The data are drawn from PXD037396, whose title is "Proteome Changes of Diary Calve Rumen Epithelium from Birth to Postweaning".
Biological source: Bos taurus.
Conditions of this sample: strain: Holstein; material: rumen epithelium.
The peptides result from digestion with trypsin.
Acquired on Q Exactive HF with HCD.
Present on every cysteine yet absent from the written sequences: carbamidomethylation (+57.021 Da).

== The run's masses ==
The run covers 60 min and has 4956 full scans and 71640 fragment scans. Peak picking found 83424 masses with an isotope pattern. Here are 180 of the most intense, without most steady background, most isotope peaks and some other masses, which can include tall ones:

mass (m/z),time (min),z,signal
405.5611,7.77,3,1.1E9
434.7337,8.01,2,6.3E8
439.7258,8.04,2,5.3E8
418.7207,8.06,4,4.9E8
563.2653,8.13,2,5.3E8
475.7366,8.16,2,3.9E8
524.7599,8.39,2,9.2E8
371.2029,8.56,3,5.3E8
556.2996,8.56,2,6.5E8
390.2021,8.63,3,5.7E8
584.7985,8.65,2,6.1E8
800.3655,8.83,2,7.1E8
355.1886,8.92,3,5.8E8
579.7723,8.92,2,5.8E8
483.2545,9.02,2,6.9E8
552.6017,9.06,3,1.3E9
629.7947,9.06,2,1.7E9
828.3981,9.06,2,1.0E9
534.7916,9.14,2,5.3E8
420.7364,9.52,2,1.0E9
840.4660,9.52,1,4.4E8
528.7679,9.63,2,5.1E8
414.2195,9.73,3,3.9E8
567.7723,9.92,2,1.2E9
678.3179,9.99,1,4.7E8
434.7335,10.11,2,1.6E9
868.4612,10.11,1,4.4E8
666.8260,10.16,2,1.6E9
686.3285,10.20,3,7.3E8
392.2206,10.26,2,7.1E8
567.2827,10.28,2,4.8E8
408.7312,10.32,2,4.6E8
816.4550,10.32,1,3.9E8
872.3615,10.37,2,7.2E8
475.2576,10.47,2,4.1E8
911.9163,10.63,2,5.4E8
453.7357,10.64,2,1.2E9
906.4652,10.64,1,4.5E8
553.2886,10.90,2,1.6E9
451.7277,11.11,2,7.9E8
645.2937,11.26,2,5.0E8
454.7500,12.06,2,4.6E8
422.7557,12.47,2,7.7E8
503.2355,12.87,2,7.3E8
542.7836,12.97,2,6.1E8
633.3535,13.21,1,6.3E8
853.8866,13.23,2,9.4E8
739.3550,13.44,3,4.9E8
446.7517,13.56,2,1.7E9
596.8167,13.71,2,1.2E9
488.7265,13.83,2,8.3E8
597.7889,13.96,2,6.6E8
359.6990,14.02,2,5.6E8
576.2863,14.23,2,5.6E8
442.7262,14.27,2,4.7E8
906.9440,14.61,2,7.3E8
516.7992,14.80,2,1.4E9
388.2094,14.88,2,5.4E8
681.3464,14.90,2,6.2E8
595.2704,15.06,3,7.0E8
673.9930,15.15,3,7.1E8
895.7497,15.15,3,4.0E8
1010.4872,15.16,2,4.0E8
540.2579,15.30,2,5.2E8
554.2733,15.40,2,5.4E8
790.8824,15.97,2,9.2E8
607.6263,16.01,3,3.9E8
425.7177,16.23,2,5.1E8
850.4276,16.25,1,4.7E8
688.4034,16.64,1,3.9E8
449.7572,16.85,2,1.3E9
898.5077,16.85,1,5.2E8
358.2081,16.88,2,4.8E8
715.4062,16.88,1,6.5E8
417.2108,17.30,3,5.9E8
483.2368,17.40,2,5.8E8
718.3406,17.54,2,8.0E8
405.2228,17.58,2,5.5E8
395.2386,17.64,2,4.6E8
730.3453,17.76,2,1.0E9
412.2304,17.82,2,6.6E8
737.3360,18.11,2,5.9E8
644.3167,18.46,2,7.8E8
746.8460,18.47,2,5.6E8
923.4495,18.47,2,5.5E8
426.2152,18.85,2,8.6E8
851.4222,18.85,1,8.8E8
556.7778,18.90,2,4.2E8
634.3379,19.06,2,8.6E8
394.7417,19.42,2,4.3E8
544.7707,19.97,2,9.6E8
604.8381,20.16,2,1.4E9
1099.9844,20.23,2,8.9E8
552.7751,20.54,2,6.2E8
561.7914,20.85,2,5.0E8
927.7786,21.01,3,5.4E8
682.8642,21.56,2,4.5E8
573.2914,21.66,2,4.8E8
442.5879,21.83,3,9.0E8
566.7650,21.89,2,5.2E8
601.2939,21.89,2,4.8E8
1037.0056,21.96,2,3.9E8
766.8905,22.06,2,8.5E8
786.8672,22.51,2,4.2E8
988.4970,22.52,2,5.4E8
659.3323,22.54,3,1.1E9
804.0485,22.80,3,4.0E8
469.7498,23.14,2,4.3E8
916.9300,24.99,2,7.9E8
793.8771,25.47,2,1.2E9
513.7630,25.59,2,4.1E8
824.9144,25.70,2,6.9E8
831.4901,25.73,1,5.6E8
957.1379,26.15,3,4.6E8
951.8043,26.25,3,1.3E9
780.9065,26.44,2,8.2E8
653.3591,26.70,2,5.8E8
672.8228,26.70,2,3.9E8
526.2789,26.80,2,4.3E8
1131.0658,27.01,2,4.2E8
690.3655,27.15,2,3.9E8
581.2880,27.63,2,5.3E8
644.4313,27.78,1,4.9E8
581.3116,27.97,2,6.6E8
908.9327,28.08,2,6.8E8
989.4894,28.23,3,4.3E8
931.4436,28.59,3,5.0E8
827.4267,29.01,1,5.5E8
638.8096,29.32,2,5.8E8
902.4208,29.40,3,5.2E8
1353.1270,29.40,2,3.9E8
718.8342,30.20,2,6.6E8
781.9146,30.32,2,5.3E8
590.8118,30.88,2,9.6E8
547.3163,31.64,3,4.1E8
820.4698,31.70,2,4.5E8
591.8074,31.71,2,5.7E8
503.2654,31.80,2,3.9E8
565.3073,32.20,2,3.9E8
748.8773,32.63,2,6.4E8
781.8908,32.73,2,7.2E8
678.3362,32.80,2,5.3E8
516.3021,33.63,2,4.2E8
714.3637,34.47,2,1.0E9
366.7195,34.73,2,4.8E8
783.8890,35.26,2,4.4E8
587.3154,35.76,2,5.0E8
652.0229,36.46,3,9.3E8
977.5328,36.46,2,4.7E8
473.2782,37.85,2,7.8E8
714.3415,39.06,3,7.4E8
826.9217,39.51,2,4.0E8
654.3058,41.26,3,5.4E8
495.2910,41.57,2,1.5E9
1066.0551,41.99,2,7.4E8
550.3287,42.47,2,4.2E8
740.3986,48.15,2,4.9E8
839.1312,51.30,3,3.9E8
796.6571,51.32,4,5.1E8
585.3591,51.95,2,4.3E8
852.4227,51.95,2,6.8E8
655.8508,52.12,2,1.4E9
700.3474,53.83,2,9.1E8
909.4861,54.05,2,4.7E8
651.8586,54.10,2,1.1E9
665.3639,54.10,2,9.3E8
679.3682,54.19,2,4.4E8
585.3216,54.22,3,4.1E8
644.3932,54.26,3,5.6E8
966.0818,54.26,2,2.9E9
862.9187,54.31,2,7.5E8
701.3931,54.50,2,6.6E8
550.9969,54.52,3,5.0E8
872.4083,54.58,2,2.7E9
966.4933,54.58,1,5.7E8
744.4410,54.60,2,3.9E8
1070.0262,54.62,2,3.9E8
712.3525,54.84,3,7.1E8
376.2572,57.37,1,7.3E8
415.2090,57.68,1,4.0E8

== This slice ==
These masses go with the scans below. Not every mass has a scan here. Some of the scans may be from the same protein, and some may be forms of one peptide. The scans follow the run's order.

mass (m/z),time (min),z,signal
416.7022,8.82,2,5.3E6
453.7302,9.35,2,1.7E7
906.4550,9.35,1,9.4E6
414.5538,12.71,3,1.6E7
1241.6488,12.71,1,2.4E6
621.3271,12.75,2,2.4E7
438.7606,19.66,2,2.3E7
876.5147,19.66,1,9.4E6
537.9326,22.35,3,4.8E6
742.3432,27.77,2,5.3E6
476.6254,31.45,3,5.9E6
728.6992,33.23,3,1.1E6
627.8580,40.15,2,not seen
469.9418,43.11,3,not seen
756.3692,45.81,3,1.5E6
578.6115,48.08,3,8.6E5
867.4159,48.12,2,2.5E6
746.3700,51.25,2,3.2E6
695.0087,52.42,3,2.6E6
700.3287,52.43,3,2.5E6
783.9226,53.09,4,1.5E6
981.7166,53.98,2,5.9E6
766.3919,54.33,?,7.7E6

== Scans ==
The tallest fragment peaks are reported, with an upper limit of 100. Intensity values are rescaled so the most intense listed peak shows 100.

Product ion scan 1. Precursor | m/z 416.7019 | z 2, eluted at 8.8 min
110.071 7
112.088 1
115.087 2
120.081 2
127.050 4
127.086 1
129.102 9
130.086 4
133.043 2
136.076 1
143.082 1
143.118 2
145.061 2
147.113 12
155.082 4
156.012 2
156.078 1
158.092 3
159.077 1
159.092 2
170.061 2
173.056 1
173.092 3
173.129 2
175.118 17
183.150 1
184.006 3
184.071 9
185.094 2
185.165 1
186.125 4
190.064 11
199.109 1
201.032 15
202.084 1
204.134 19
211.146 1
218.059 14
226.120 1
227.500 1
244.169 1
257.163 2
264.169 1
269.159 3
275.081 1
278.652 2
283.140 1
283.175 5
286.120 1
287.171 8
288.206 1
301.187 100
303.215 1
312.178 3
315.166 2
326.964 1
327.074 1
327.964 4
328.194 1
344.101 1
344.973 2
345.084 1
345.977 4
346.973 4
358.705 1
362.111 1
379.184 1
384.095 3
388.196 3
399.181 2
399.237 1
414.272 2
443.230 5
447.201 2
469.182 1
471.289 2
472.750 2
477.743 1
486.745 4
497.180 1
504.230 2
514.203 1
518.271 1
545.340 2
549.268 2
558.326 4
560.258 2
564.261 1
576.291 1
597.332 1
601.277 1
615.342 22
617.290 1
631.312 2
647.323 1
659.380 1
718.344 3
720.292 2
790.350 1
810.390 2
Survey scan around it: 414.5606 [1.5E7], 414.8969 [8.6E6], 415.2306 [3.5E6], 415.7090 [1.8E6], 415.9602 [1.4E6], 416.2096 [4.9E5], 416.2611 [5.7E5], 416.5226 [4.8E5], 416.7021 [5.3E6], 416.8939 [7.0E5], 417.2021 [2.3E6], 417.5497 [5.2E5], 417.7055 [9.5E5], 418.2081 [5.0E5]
Fragment matches: 147.113: y1; 204.134: y2; 301.187: y3; 414.272: y4; 471.289: y5; 558.326: y6; 615.342: y7; 388.196: y8++; 218.059: b2; 275.081: b3; 362.111: b4; 129.102: y1-H2O; 130.086: y1-NH3; 186.125: y2-H2O; 283.175: y3-H2O; 597.332: y7-H2O; 379.184: y8-H2O++; 344.101: b4-H2O; 514.203: b6-H2O; 190.064: a2; 127.050: int(GS-H2O); 127.086: int(PG-CO); 145.061: int(GS); 155.082: int(PG); 183.150: int(IP-CO); 211.146: int(IP); 315.166: int(GSGI); 133.043: Imm-C(cam)
Sequences that fit:
1. GCGSGIPGK	near certain

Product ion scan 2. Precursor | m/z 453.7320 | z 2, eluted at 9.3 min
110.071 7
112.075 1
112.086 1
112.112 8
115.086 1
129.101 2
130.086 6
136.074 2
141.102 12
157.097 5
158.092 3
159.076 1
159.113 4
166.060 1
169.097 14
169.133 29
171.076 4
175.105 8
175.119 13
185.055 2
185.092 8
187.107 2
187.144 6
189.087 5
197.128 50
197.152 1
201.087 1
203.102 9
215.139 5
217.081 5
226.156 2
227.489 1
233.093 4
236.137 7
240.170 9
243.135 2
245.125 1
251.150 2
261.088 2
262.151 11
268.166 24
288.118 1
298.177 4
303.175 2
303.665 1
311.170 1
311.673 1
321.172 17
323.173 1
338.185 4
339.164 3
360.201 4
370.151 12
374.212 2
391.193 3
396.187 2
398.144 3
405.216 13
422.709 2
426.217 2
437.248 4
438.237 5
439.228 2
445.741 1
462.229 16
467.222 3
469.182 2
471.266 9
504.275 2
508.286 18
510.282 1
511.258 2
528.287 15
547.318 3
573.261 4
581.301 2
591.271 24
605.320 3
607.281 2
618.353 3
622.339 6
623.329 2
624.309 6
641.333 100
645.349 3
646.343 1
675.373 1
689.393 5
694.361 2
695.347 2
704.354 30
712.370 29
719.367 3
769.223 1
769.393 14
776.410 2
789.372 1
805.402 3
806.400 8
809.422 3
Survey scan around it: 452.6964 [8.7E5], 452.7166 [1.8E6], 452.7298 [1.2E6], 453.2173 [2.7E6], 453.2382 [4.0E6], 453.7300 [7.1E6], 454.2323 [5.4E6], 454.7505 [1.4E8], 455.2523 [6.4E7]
Fragment matches: 175.119: y1; 262.151: y2; 391.193: y3; 462.229: y4; 591.271: y5; 704.354: y6; 805.402: y7; 203.102: b2; 158.092: y1-NH3; 245.125: y2-NH3; 573.261: y5-H2O; 185.092: b2-H2O; 298.177: b3-H2O; 175.105: a2; 112.086: Imm-R-NH3
Sequences that fit:
1. TTLEAESR	near certain

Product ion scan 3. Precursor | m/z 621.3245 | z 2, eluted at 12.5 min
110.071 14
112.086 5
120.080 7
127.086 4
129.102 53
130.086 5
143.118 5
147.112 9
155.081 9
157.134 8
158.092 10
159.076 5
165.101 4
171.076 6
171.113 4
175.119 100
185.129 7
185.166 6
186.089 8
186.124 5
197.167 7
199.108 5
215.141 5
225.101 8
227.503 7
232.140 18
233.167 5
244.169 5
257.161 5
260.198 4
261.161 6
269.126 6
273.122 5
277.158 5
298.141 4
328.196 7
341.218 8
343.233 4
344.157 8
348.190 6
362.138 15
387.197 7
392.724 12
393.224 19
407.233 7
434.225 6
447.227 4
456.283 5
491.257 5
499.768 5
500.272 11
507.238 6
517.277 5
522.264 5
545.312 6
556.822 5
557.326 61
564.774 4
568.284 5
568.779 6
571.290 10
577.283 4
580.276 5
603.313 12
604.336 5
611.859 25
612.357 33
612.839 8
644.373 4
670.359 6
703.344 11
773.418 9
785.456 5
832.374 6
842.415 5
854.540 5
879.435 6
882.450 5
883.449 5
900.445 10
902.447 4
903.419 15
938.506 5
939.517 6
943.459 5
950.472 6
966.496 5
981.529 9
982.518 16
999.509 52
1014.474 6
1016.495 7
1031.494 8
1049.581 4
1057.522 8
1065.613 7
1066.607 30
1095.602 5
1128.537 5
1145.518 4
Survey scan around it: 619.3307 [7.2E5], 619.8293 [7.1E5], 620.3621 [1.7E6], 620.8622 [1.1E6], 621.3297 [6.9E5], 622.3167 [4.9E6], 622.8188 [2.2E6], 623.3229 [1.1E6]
Fragment matches: 147.112: y1; 434.225: y4; 571.290: y5; 670.359: y6; 943.459: y8; 1057.522: y9; 1128.537: y10; 564.774: y10++; 185.129: b2; 966.496: b9; 129.102: y1-H2O; 130.086: y1-NH3; 157.134: a2; 110.071: Imm-H
Sequences that fit:
1. IANCIVHSAEK	very likely
2. GGKPEEVVVDGR	long shot
More than one sequence is compatible with the scan.

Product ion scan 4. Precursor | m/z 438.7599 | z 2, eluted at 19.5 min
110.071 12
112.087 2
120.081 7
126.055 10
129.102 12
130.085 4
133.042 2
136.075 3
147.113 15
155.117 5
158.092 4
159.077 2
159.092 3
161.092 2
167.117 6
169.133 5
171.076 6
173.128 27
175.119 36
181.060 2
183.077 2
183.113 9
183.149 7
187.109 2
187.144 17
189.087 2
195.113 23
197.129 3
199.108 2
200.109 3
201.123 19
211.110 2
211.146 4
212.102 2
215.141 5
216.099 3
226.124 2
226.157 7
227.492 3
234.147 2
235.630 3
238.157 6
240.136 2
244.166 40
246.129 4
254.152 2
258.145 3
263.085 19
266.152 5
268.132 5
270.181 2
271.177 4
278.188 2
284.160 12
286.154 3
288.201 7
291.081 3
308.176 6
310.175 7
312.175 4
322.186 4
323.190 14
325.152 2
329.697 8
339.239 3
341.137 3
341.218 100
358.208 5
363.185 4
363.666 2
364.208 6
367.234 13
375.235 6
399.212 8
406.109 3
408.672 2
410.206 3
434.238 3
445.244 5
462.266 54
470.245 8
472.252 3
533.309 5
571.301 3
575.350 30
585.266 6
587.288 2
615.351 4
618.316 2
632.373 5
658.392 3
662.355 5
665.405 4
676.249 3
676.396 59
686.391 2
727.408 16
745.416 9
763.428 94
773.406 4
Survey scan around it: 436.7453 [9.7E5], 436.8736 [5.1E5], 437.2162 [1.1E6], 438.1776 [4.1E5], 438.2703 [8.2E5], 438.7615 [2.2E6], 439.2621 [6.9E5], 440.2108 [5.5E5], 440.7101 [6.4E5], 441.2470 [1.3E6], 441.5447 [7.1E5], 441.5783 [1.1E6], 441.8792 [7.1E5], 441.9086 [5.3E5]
Fragment matches: 175.119: y1; 288.201: y2; 375.235: y3; 462.266: y4; 575.350: y5; 676.396: y6; 763.428: y7; 201.123: b2; 158.092: y1-NH3; 271.177: y2-NH3; 358.208: y3-NH3; 445.244: y4-NH3; 658.392: y6-H2O; 329.697: y6-H2O++; 745.416: y7-H2O; 183.113: b2-H2O; 284.160: b3-H2O; 173.128: a2; 161.092: int(ST-CO); 171.076: int(ST-H2O); 189.087: int(ST); 112.087: Imm-R-NH3
Sequences that fit:
1. ISTISSIR	near certain

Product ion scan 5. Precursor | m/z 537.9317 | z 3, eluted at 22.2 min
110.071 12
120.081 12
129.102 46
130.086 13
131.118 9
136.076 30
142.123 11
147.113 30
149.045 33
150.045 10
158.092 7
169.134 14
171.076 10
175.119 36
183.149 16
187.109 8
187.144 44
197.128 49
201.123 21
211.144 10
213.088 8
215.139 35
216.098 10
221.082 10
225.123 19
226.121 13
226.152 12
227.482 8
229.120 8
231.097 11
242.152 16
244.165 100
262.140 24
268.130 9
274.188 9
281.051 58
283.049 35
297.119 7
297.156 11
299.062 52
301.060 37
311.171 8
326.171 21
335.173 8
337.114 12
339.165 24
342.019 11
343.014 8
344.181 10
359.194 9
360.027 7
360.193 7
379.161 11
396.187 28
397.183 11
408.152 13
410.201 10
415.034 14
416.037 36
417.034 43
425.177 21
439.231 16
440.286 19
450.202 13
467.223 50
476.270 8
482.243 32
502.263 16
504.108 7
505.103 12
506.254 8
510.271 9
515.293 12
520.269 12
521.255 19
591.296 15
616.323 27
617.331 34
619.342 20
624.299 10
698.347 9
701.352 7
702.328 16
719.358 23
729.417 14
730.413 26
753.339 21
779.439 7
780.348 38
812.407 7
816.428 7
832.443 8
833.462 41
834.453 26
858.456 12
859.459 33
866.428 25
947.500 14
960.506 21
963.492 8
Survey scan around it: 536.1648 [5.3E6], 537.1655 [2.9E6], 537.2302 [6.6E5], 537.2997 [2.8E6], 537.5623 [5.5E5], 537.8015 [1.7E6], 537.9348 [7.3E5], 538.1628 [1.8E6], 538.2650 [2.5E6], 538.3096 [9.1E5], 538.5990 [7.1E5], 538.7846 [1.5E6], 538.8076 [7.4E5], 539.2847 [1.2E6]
Fragment matches: 147.113: y1; 262.140: y2; 476.270: y4; 591.296: y5; 719.358: y6; 832.443: y7; 502.263: b5; 780.348: b7; 129.102: y1-H2O; 130.086: y1-NH3; 701.352: y6-H2O; 702.328: y6-NH3; 136.076: Imm-Y
Sequences that fit:
1. KTGSQYDIQDTIDK	very likely
Probably mixed in: LTELGTVDPK (2+), giving 215.139: b2; 244.165: y2; 344.181: b3; 359.194: y3; 729.417: y7; 858.456: y8

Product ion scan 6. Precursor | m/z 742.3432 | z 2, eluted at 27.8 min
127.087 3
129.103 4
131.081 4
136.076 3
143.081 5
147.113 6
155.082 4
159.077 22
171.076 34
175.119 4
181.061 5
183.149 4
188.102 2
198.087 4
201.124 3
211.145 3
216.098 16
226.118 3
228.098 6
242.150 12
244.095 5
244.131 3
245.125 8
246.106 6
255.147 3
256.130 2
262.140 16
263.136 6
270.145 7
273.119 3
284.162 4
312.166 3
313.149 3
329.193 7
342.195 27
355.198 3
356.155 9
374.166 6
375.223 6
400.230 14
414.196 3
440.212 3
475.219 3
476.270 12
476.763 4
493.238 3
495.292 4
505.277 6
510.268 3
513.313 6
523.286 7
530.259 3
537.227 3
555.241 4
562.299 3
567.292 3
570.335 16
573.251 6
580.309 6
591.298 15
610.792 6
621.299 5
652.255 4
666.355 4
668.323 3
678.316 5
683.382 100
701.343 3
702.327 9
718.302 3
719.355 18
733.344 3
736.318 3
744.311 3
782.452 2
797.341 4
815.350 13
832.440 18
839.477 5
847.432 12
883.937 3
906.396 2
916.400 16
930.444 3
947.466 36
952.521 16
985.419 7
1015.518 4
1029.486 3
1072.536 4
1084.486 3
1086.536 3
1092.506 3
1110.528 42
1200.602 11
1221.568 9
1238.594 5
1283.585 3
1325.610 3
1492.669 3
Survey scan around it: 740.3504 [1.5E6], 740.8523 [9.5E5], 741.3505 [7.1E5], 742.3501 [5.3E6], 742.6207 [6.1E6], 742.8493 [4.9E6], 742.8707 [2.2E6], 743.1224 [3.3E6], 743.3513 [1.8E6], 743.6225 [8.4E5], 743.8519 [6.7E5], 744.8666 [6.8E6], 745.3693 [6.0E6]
Compared with scan 5, the neutral mass is about 128.10 Da lighter. The peaks in common include scan 5's y1, y2, y4, y5, y6 and y7. Moved by the same mass: that scan's b5 to 374.166 (b4 here), b7 to 652.255 (b6 here).
Fragment matches: 147.113: y1; 262.140: y2; 375.223: y3; 476.270: y4; 591.298: y5; 719.355: y6; 832.440: y7; 947.466: y8; 1110.528: y9; 1238.594: y10; 1325.610: y11; 159.077: b2; 246.106: b3; 374.166: b4; 537.227: b5; 652.255: b6; 129.103: y1-H2O; 244.131: y2-H2O; 701.343: y6-H2O; 702.327: y6-NH3; 930.444: y8-NH3; 1092.506: y9-H2O; 1221.568: y10-NH3; 610.792: y10-H2O++; 228.098: b3-H2O; 356.155: b4-H2O; 131.081: a2; 733.344: parent-H2O++; 273.119: int(GSQ); 136.076: Imm-Y
Sequences that fit:
1. TGSQYDIQDTIDK	very likely

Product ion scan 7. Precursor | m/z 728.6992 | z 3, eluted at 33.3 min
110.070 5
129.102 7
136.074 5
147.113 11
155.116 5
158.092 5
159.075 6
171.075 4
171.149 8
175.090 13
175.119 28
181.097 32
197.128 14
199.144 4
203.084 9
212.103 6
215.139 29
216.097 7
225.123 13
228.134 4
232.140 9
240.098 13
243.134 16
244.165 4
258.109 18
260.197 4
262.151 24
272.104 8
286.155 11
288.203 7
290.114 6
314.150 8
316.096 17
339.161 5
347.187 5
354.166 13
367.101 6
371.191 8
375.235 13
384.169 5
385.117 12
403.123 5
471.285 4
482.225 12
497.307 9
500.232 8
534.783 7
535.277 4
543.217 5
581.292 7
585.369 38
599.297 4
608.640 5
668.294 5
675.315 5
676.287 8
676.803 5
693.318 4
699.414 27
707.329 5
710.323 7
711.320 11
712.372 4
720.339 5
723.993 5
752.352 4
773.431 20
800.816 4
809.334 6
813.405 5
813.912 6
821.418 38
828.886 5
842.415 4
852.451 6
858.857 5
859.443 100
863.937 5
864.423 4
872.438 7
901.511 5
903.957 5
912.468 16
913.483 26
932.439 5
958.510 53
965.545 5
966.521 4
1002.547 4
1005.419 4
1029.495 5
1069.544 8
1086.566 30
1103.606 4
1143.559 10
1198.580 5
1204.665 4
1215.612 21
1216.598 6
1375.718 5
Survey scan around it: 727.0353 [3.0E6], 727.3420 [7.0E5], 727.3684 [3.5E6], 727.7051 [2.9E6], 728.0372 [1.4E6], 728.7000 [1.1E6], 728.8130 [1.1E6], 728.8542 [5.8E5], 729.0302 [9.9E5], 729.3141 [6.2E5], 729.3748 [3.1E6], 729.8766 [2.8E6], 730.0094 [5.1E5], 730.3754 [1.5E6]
Fragment matches: 175.119: y1; 262.151: y2; 375.235: y3; 773.431: y7; 901.511: y8; 1103.606: y10; 1204.665: y11; 1375.718: y13; 813.405: y15++; 863.937: y16++; 912.468: y17++; 203.084: b2; 290.114: b3; 809.334: b8; 158.092: y1-NH3; 471.285: y4-NH3; 903.957: y17-NH3++; 272.104: b3-H2O; 175.090: a2; 136.074: Imm-Y; 813.912: y15++ iso1
Sequences that fit:
1. MASAPTSYGNTTTKPMGLLSR	near certain

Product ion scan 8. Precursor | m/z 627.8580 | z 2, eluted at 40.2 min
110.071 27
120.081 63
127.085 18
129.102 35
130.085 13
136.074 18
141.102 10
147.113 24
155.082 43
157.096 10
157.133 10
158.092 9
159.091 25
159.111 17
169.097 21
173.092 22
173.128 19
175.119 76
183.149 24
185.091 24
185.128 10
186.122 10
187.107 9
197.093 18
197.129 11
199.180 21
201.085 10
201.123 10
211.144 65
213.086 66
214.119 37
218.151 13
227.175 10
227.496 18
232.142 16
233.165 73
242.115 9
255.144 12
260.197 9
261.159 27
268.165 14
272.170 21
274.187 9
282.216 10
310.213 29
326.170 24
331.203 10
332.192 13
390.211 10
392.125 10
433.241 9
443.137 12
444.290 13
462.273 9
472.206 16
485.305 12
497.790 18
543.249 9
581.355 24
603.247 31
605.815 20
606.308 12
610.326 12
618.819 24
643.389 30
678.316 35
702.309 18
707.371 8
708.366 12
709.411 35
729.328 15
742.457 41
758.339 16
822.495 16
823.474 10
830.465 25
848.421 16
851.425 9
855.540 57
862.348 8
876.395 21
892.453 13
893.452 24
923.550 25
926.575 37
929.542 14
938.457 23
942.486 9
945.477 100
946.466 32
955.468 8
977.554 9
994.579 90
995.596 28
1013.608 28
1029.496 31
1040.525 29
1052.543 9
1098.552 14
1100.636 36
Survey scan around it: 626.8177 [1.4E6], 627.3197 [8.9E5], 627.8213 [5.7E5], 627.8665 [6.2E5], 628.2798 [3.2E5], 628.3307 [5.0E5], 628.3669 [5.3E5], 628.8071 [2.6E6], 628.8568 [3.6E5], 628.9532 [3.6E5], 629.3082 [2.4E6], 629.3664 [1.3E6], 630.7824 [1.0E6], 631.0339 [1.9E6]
Fragment matches: 175.119: y1; 274.187: y2; 643.389: y5; 742.457: y6; 855.540: y7; 926.575: y8; 1013.608: y9; 1100.636: y10; 155.082: b2; 242.115: b3; 158.092: y1-NH3; 995.596: y9-H2O; 851.425: b9-NH3; 127.085: a2; 214.119: a3
Sequences that fit:
1. GPSSALVQQLVR	near certain

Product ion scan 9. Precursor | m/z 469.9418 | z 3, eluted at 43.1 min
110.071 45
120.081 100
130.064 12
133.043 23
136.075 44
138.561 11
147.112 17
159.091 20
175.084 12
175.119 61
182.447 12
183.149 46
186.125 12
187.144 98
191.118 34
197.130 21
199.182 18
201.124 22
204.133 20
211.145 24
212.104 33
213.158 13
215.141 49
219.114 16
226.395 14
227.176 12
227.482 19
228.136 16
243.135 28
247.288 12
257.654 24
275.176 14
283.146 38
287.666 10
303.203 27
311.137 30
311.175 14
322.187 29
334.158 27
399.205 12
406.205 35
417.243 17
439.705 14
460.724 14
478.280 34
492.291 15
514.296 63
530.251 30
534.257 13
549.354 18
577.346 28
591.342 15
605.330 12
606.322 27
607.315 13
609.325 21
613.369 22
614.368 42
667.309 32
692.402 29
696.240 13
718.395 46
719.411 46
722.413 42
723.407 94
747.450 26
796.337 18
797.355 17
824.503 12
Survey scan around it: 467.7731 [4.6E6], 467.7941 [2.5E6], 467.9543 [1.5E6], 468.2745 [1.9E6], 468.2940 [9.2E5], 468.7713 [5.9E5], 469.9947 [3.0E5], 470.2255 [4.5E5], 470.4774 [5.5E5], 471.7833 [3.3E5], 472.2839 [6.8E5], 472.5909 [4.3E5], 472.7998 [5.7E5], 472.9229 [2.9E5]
Fragment matches: 147.112: y1; 204.133: y2; 303.203: y3; 417.243: y4; 514.296: y5; 257.654: y5++; 718.395: y7; 322.187: b3; 478.280: b5; 577.346: b6; 747.450: b8; 186.125: y2-H2O; 110.071: Imm-H; 120.081: Imm-F
Sequences that fit:
1. AIHVGVIGFPNVGK	near certain

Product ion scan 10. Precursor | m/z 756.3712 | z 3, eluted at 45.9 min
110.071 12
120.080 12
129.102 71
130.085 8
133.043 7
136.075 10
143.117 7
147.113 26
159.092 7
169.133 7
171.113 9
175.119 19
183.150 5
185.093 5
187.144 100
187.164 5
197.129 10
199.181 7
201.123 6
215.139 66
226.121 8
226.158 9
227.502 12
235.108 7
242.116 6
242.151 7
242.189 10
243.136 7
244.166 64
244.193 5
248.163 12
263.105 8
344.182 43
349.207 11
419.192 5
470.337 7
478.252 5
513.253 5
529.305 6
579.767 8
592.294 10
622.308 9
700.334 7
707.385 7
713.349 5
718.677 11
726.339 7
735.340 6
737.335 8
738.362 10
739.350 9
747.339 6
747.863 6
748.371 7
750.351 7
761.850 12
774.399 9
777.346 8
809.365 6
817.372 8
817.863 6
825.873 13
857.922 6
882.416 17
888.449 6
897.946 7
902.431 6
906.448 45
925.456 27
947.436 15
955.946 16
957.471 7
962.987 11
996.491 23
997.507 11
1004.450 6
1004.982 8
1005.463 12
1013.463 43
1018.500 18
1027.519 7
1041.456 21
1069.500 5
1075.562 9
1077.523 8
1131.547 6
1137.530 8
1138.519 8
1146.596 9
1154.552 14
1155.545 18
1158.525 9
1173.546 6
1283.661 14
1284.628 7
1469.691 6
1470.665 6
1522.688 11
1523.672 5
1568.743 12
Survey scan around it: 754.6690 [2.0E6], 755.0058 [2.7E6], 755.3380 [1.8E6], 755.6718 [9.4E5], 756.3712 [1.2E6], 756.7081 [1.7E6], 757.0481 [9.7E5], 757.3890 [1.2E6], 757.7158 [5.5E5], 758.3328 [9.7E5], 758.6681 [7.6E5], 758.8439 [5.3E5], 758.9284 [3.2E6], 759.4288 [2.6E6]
Fragment matches: no assignments
Sequences that fit: no peptide assigned

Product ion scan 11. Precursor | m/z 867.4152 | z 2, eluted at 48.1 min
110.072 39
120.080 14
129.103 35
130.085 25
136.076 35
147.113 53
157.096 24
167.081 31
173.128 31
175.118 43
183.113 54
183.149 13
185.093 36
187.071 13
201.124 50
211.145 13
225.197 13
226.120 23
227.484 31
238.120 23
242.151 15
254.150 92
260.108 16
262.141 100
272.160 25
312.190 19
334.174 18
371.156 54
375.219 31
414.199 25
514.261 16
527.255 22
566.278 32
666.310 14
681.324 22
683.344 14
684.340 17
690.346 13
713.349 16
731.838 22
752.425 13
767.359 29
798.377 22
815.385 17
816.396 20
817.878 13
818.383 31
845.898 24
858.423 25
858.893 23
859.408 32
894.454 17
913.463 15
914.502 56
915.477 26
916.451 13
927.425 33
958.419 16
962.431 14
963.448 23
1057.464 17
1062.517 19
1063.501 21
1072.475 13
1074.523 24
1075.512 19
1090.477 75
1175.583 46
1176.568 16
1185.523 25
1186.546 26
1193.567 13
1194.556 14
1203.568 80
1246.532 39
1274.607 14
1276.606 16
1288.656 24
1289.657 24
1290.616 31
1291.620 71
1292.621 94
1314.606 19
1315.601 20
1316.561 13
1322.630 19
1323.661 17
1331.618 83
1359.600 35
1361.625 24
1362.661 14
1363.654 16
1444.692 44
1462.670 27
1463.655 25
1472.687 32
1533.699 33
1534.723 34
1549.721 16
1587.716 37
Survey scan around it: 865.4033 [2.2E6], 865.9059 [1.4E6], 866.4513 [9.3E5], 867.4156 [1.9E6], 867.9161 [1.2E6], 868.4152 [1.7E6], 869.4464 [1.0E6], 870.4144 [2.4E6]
Fragment matches: 147.113: y1; 262.141: y2; 375.219: y3; 927.425: y7; 1090.477: y8; 1203.568: y9; 1331.618: y10; 666.310: y10++; 1462.670: y11; 731.838: y11++; 1533.699: y12; 767.359: y12++; 817.878: y13++; 201.124: b2; 272.160: b3; 958.419: b8; 1246.532: b10; 1359.600: b11; 1472.687: b12; 1587.716: b13; 129.103: y1-H2O; 130.085: y1-NH3; 1072.475: y8-H2O; 1186.546: y9-NH3; 1314.606: y10-NH3; 183.113: b2-H2O; 254.150: b3-H2O; 173.128: a2; 1444.692: a12; 858.423: parent-H2O++; 858.893: parent-NH3++; 242.151: int(QL); 260.108: int(MQ); 136.076: Imm-Y; 1315.601: y10-NH3 iso1
Sequences that fit:
1. VTAMQLYECQLIDK + a sodium ion in place of a proton (+21.982 Da) (site open)	very likely

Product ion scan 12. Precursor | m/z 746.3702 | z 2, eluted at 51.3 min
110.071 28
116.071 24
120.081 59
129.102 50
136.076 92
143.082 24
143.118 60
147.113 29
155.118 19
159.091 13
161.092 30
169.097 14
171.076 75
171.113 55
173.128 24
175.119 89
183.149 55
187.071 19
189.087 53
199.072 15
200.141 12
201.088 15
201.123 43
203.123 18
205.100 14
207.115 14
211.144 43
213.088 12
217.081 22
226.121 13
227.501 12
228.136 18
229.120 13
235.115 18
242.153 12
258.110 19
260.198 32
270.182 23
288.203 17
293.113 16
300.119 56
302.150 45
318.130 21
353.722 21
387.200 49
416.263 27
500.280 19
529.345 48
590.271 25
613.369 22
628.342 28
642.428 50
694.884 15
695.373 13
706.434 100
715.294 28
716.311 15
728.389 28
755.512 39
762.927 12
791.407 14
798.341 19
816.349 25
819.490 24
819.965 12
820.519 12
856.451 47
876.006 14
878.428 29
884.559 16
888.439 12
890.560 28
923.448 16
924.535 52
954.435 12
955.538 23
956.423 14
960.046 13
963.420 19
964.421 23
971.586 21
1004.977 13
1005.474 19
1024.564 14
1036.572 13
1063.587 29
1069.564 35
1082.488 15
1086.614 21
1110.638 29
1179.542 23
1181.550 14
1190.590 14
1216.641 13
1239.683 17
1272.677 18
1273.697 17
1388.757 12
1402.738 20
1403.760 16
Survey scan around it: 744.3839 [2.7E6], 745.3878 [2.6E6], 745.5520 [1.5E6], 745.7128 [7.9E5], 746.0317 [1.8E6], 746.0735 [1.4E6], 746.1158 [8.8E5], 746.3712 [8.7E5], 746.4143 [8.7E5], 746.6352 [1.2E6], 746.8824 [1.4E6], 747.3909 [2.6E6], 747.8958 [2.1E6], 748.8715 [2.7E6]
Fragment matches: 175.119: y1; 387.200: y3; 500.280: y4; 613.369: y5; 728.389: y6; 856.451: y7; 955.538: y8; 1069.564: y9; 1216.641: y10; 189.087: b2; 171.076: b2-H2O; 258.110: b3-H2O; 161.092: a2; 120.081: Imm-F
Sequences that fit:
1. STSFNVQDLLPDR	near certain

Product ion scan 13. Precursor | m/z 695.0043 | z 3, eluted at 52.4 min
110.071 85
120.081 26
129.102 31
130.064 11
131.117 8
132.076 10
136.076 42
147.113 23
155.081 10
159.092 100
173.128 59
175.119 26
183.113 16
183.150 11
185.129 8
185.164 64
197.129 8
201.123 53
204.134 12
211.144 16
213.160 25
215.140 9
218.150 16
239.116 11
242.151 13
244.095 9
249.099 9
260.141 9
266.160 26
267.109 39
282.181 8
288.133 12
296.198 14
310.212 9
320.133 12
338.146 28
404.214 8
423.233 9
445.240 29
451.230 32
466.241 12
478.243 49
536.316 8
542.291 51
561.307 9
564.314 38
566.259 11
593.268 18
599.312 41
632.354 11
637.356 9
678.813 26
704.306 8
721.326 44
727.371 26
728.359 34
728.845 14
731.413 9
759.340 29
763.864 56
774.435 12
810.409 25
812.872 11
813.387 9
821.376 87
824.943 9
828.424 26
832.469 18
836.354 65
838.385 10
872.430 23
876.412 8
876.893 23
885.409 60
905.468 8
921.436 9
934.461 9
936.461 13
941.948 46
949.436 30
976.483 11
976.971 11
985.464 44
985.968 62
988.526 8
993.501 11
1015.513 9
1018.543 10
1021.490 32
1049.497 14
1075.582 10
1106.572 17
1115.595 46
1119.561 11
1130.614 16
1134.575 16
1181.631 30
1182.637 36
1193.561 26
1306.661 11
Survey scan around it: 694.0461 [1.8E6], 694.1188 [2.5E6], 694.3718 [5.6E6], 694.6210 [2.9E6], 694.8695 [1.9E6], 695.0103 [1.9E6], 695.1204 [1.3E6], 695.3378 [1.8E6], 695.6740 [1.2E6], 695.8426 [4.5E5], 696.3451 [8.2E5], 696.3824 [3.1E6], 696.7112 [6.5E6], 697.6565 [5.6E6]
Fragment matches: no assignments
Sequences that fit: unassigned

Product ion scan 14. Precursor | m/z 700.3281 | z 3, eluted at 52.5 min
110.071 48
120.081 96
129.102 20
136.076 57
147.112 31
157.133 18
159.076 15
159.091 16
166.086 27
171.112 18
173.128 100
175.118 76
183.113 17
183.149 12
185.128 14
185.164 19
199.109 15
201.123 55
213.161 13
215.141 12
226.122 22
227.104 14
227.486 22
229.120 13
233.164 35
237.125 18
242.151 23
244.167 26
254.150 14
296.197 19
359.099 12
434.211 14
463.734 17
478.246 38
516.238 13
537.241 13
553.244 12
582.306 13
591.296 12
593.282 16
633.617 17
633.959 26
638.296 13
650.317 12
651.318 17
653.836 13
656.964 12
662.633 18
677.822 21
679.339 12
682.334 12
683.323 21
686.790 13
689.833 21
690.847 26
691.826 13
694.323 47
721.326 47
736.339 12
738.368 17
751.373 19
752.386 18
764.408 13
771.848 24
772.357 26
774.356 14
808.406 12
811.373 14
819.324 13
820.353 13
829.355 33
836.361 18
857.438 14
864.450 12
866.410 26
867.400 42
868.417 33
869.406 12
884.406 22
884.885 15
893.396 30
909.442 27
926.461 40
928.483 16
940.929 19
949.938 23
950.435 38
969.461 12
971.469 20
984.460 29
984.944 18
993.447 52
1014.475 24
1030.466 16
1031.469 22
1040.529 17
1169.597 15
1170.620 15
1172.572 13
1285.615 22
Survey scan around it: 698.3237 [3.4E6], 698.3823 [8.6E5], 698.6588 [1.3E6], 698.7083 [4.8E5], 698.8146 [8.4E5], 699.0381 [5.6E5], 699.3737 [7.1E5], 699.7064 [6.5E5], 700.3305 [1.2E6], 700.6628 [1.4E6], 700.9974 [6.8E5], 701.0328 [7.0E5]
Fragment matches: 175.118: y1; 478.246: y4; 593.282: y5; 721.326: y6; 686.790: y12++; 736.339: y13++; 771.848: y14++; 829.355: y15++; 893.396: y16++; 949.938: y17++; 993.447: y18++; 662.633: y18+++; 201.123: b2; 820.353: y15-H2O++; 884.885: y16-NH3++; 940.929: y17-H2O++; 984.460: y18-H2O++; 984.944: y18-NH3++; 183.113: b2-H2O; 296.197: b3-H2O; 173.128: a2; 694.323: parent-H2O+++; 950.435: y17++ iso1
Sequences that fit:
1. LSLQDAVSQGLIDQDMATR + a calcium ion in place of two protons (+37.947 Da) (site open)	very likely

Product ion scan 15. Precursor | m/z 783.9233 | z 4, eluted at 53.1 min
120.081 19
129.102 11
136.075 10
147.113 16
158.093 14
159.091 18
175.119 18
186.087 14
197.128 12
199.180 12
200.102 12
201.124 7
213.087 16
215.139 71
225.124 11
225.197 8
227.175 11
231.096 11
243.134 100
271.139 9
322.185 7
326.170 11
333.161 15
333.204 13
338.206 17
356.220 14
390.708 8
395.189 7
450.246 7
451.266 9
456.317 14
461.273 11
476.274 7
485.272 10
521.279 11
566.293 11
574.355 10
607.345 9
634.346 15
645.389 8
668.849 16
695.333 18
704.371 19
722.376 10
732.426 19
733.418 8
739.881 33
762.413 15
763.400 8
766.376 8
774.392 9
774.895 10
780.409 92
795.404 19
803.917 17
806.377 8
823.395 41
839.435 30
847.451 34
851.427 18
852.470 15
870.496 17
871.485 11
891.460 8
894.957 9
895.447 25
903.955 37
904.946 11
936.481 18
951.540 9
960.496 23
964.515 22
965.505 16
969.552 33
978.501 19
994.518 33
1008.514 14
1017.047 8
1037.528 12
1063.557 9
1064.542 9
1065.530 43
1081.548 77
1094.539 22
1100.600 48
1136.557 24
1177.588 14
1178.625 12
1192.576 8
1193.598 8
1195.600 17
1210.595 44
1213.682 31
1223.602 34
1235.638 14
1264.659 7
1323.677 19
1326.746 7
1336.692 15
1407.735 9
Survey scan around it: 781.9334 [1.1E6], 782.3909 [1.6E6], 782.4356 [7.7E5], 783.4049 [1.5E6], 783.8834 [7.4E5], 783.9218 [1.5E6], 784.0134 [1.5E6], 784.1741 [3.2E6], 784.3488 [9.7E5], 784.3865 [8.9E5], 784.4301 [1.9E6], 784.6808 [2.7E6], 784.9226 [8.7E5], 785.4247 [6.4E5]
Fragment matches: 147.113: y1; 780.409: y6; 390.708: y6++; 895.447: y7; 1008.514: y8; 1178.625: y10; 1235.638: y11; 1336.692: y12; 668.849: y12++; 1407.735: y13; 704.371: y13++; 739.881: y14++; 803.917: y15++; 839.435: y16++; 903.955: y17++; 960.496: y18++; 1017.047: y19++; 456.317: b4; 870.496: b8; 969.552: b9; 1100.600: b10; 1213.682: b11; 607.345: b11++; 129.102: y1-H2O; 795.404: y15-NH3++; 894.957: y17-H2O++; 852.470: b8-H2O; 951.540: b9-H2O; 476.274: b9-H2O++; 271.139: int(AQA); 326.170: int(IDP); 338.206: int(LLE-H2O); 356.220: int(LLE)
Sequences that fit:
1. KLITPESTVMLLEAQAATGGIIDPHRNEK	near certain

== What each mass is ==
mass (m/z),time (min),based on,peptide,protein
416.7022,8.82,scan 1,GCGSGIPGK,LYPD3
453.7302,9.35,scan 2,TTLEAESR,DSP
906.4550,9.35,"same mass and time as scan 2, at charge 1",TTLEAESR,DSP
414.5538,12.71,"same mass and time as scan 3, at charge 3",IANCIVHSAEK,PPP6R3
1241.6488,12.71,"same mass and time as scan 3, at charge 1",IANCIVHSAEK,PPP6R3
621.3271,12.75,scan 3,IANCIVHSAEK,PPP6R3
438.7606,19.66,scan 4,ISTISSIR,DSP
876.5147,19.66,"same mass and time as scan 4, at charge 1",ISTISSIR,DSP
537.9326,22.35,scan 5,KTGSQYDIQDTIDK,DSP
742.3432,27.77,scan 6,TGSQYDIQDTIDK,DSP
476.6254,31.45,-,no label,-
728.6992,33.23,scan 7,MASAPTSYGNTTTKPMGLLSR,SCFD1
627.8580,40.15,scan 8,GPSSALVQQLVR,PPP6R3
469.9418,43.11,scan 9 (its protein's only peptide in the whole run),AIHVGVIGFPNVGK,GNL3 (rests on one peptide)
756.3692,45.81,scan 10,no label,-
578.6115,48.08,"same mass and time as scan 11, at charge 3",VTAMQLYECQLIDK with a sodium ion in place of a proton (+21.982 Da); the site is not settled,DSP
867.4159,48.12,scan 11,VTAMQLYECQLIDK with a sodium ion in place of a proton (+21.982 Da) (unlocalised),DSP
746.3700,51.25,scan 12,STSFNVQDLLPDR,MYLK
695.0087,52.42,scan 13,no label,-
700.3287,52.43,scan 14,"LSLQDAVSQGLIDQDMATR and a calcium ion in place of two protons (+37.947 Da), position not fixed by the fragments",DSP
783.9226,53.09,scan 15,KLITPESTVMLLEAQAATGGIIDPHRNEK,DSP
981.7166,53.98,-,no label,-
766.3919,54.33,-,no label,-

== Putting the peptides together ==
- Scans 2, 4, 5, 6, 11, 14 and 15: 7 peptides of Desmoplakin (DSP, E1BKT9). These scans cover residues 1851-1858, 1985-1998, 2048-2076, 2533-2546, 2611-2618 and 2687-2705 of its 2889 residues.
- Scans 3 and 8: 2 peptides of Protein phosphatase 6 regulatory subunit 3 (PPP6R3, A0A3Q1MMR9). These scans cover residues 464-486 of its 879 residues.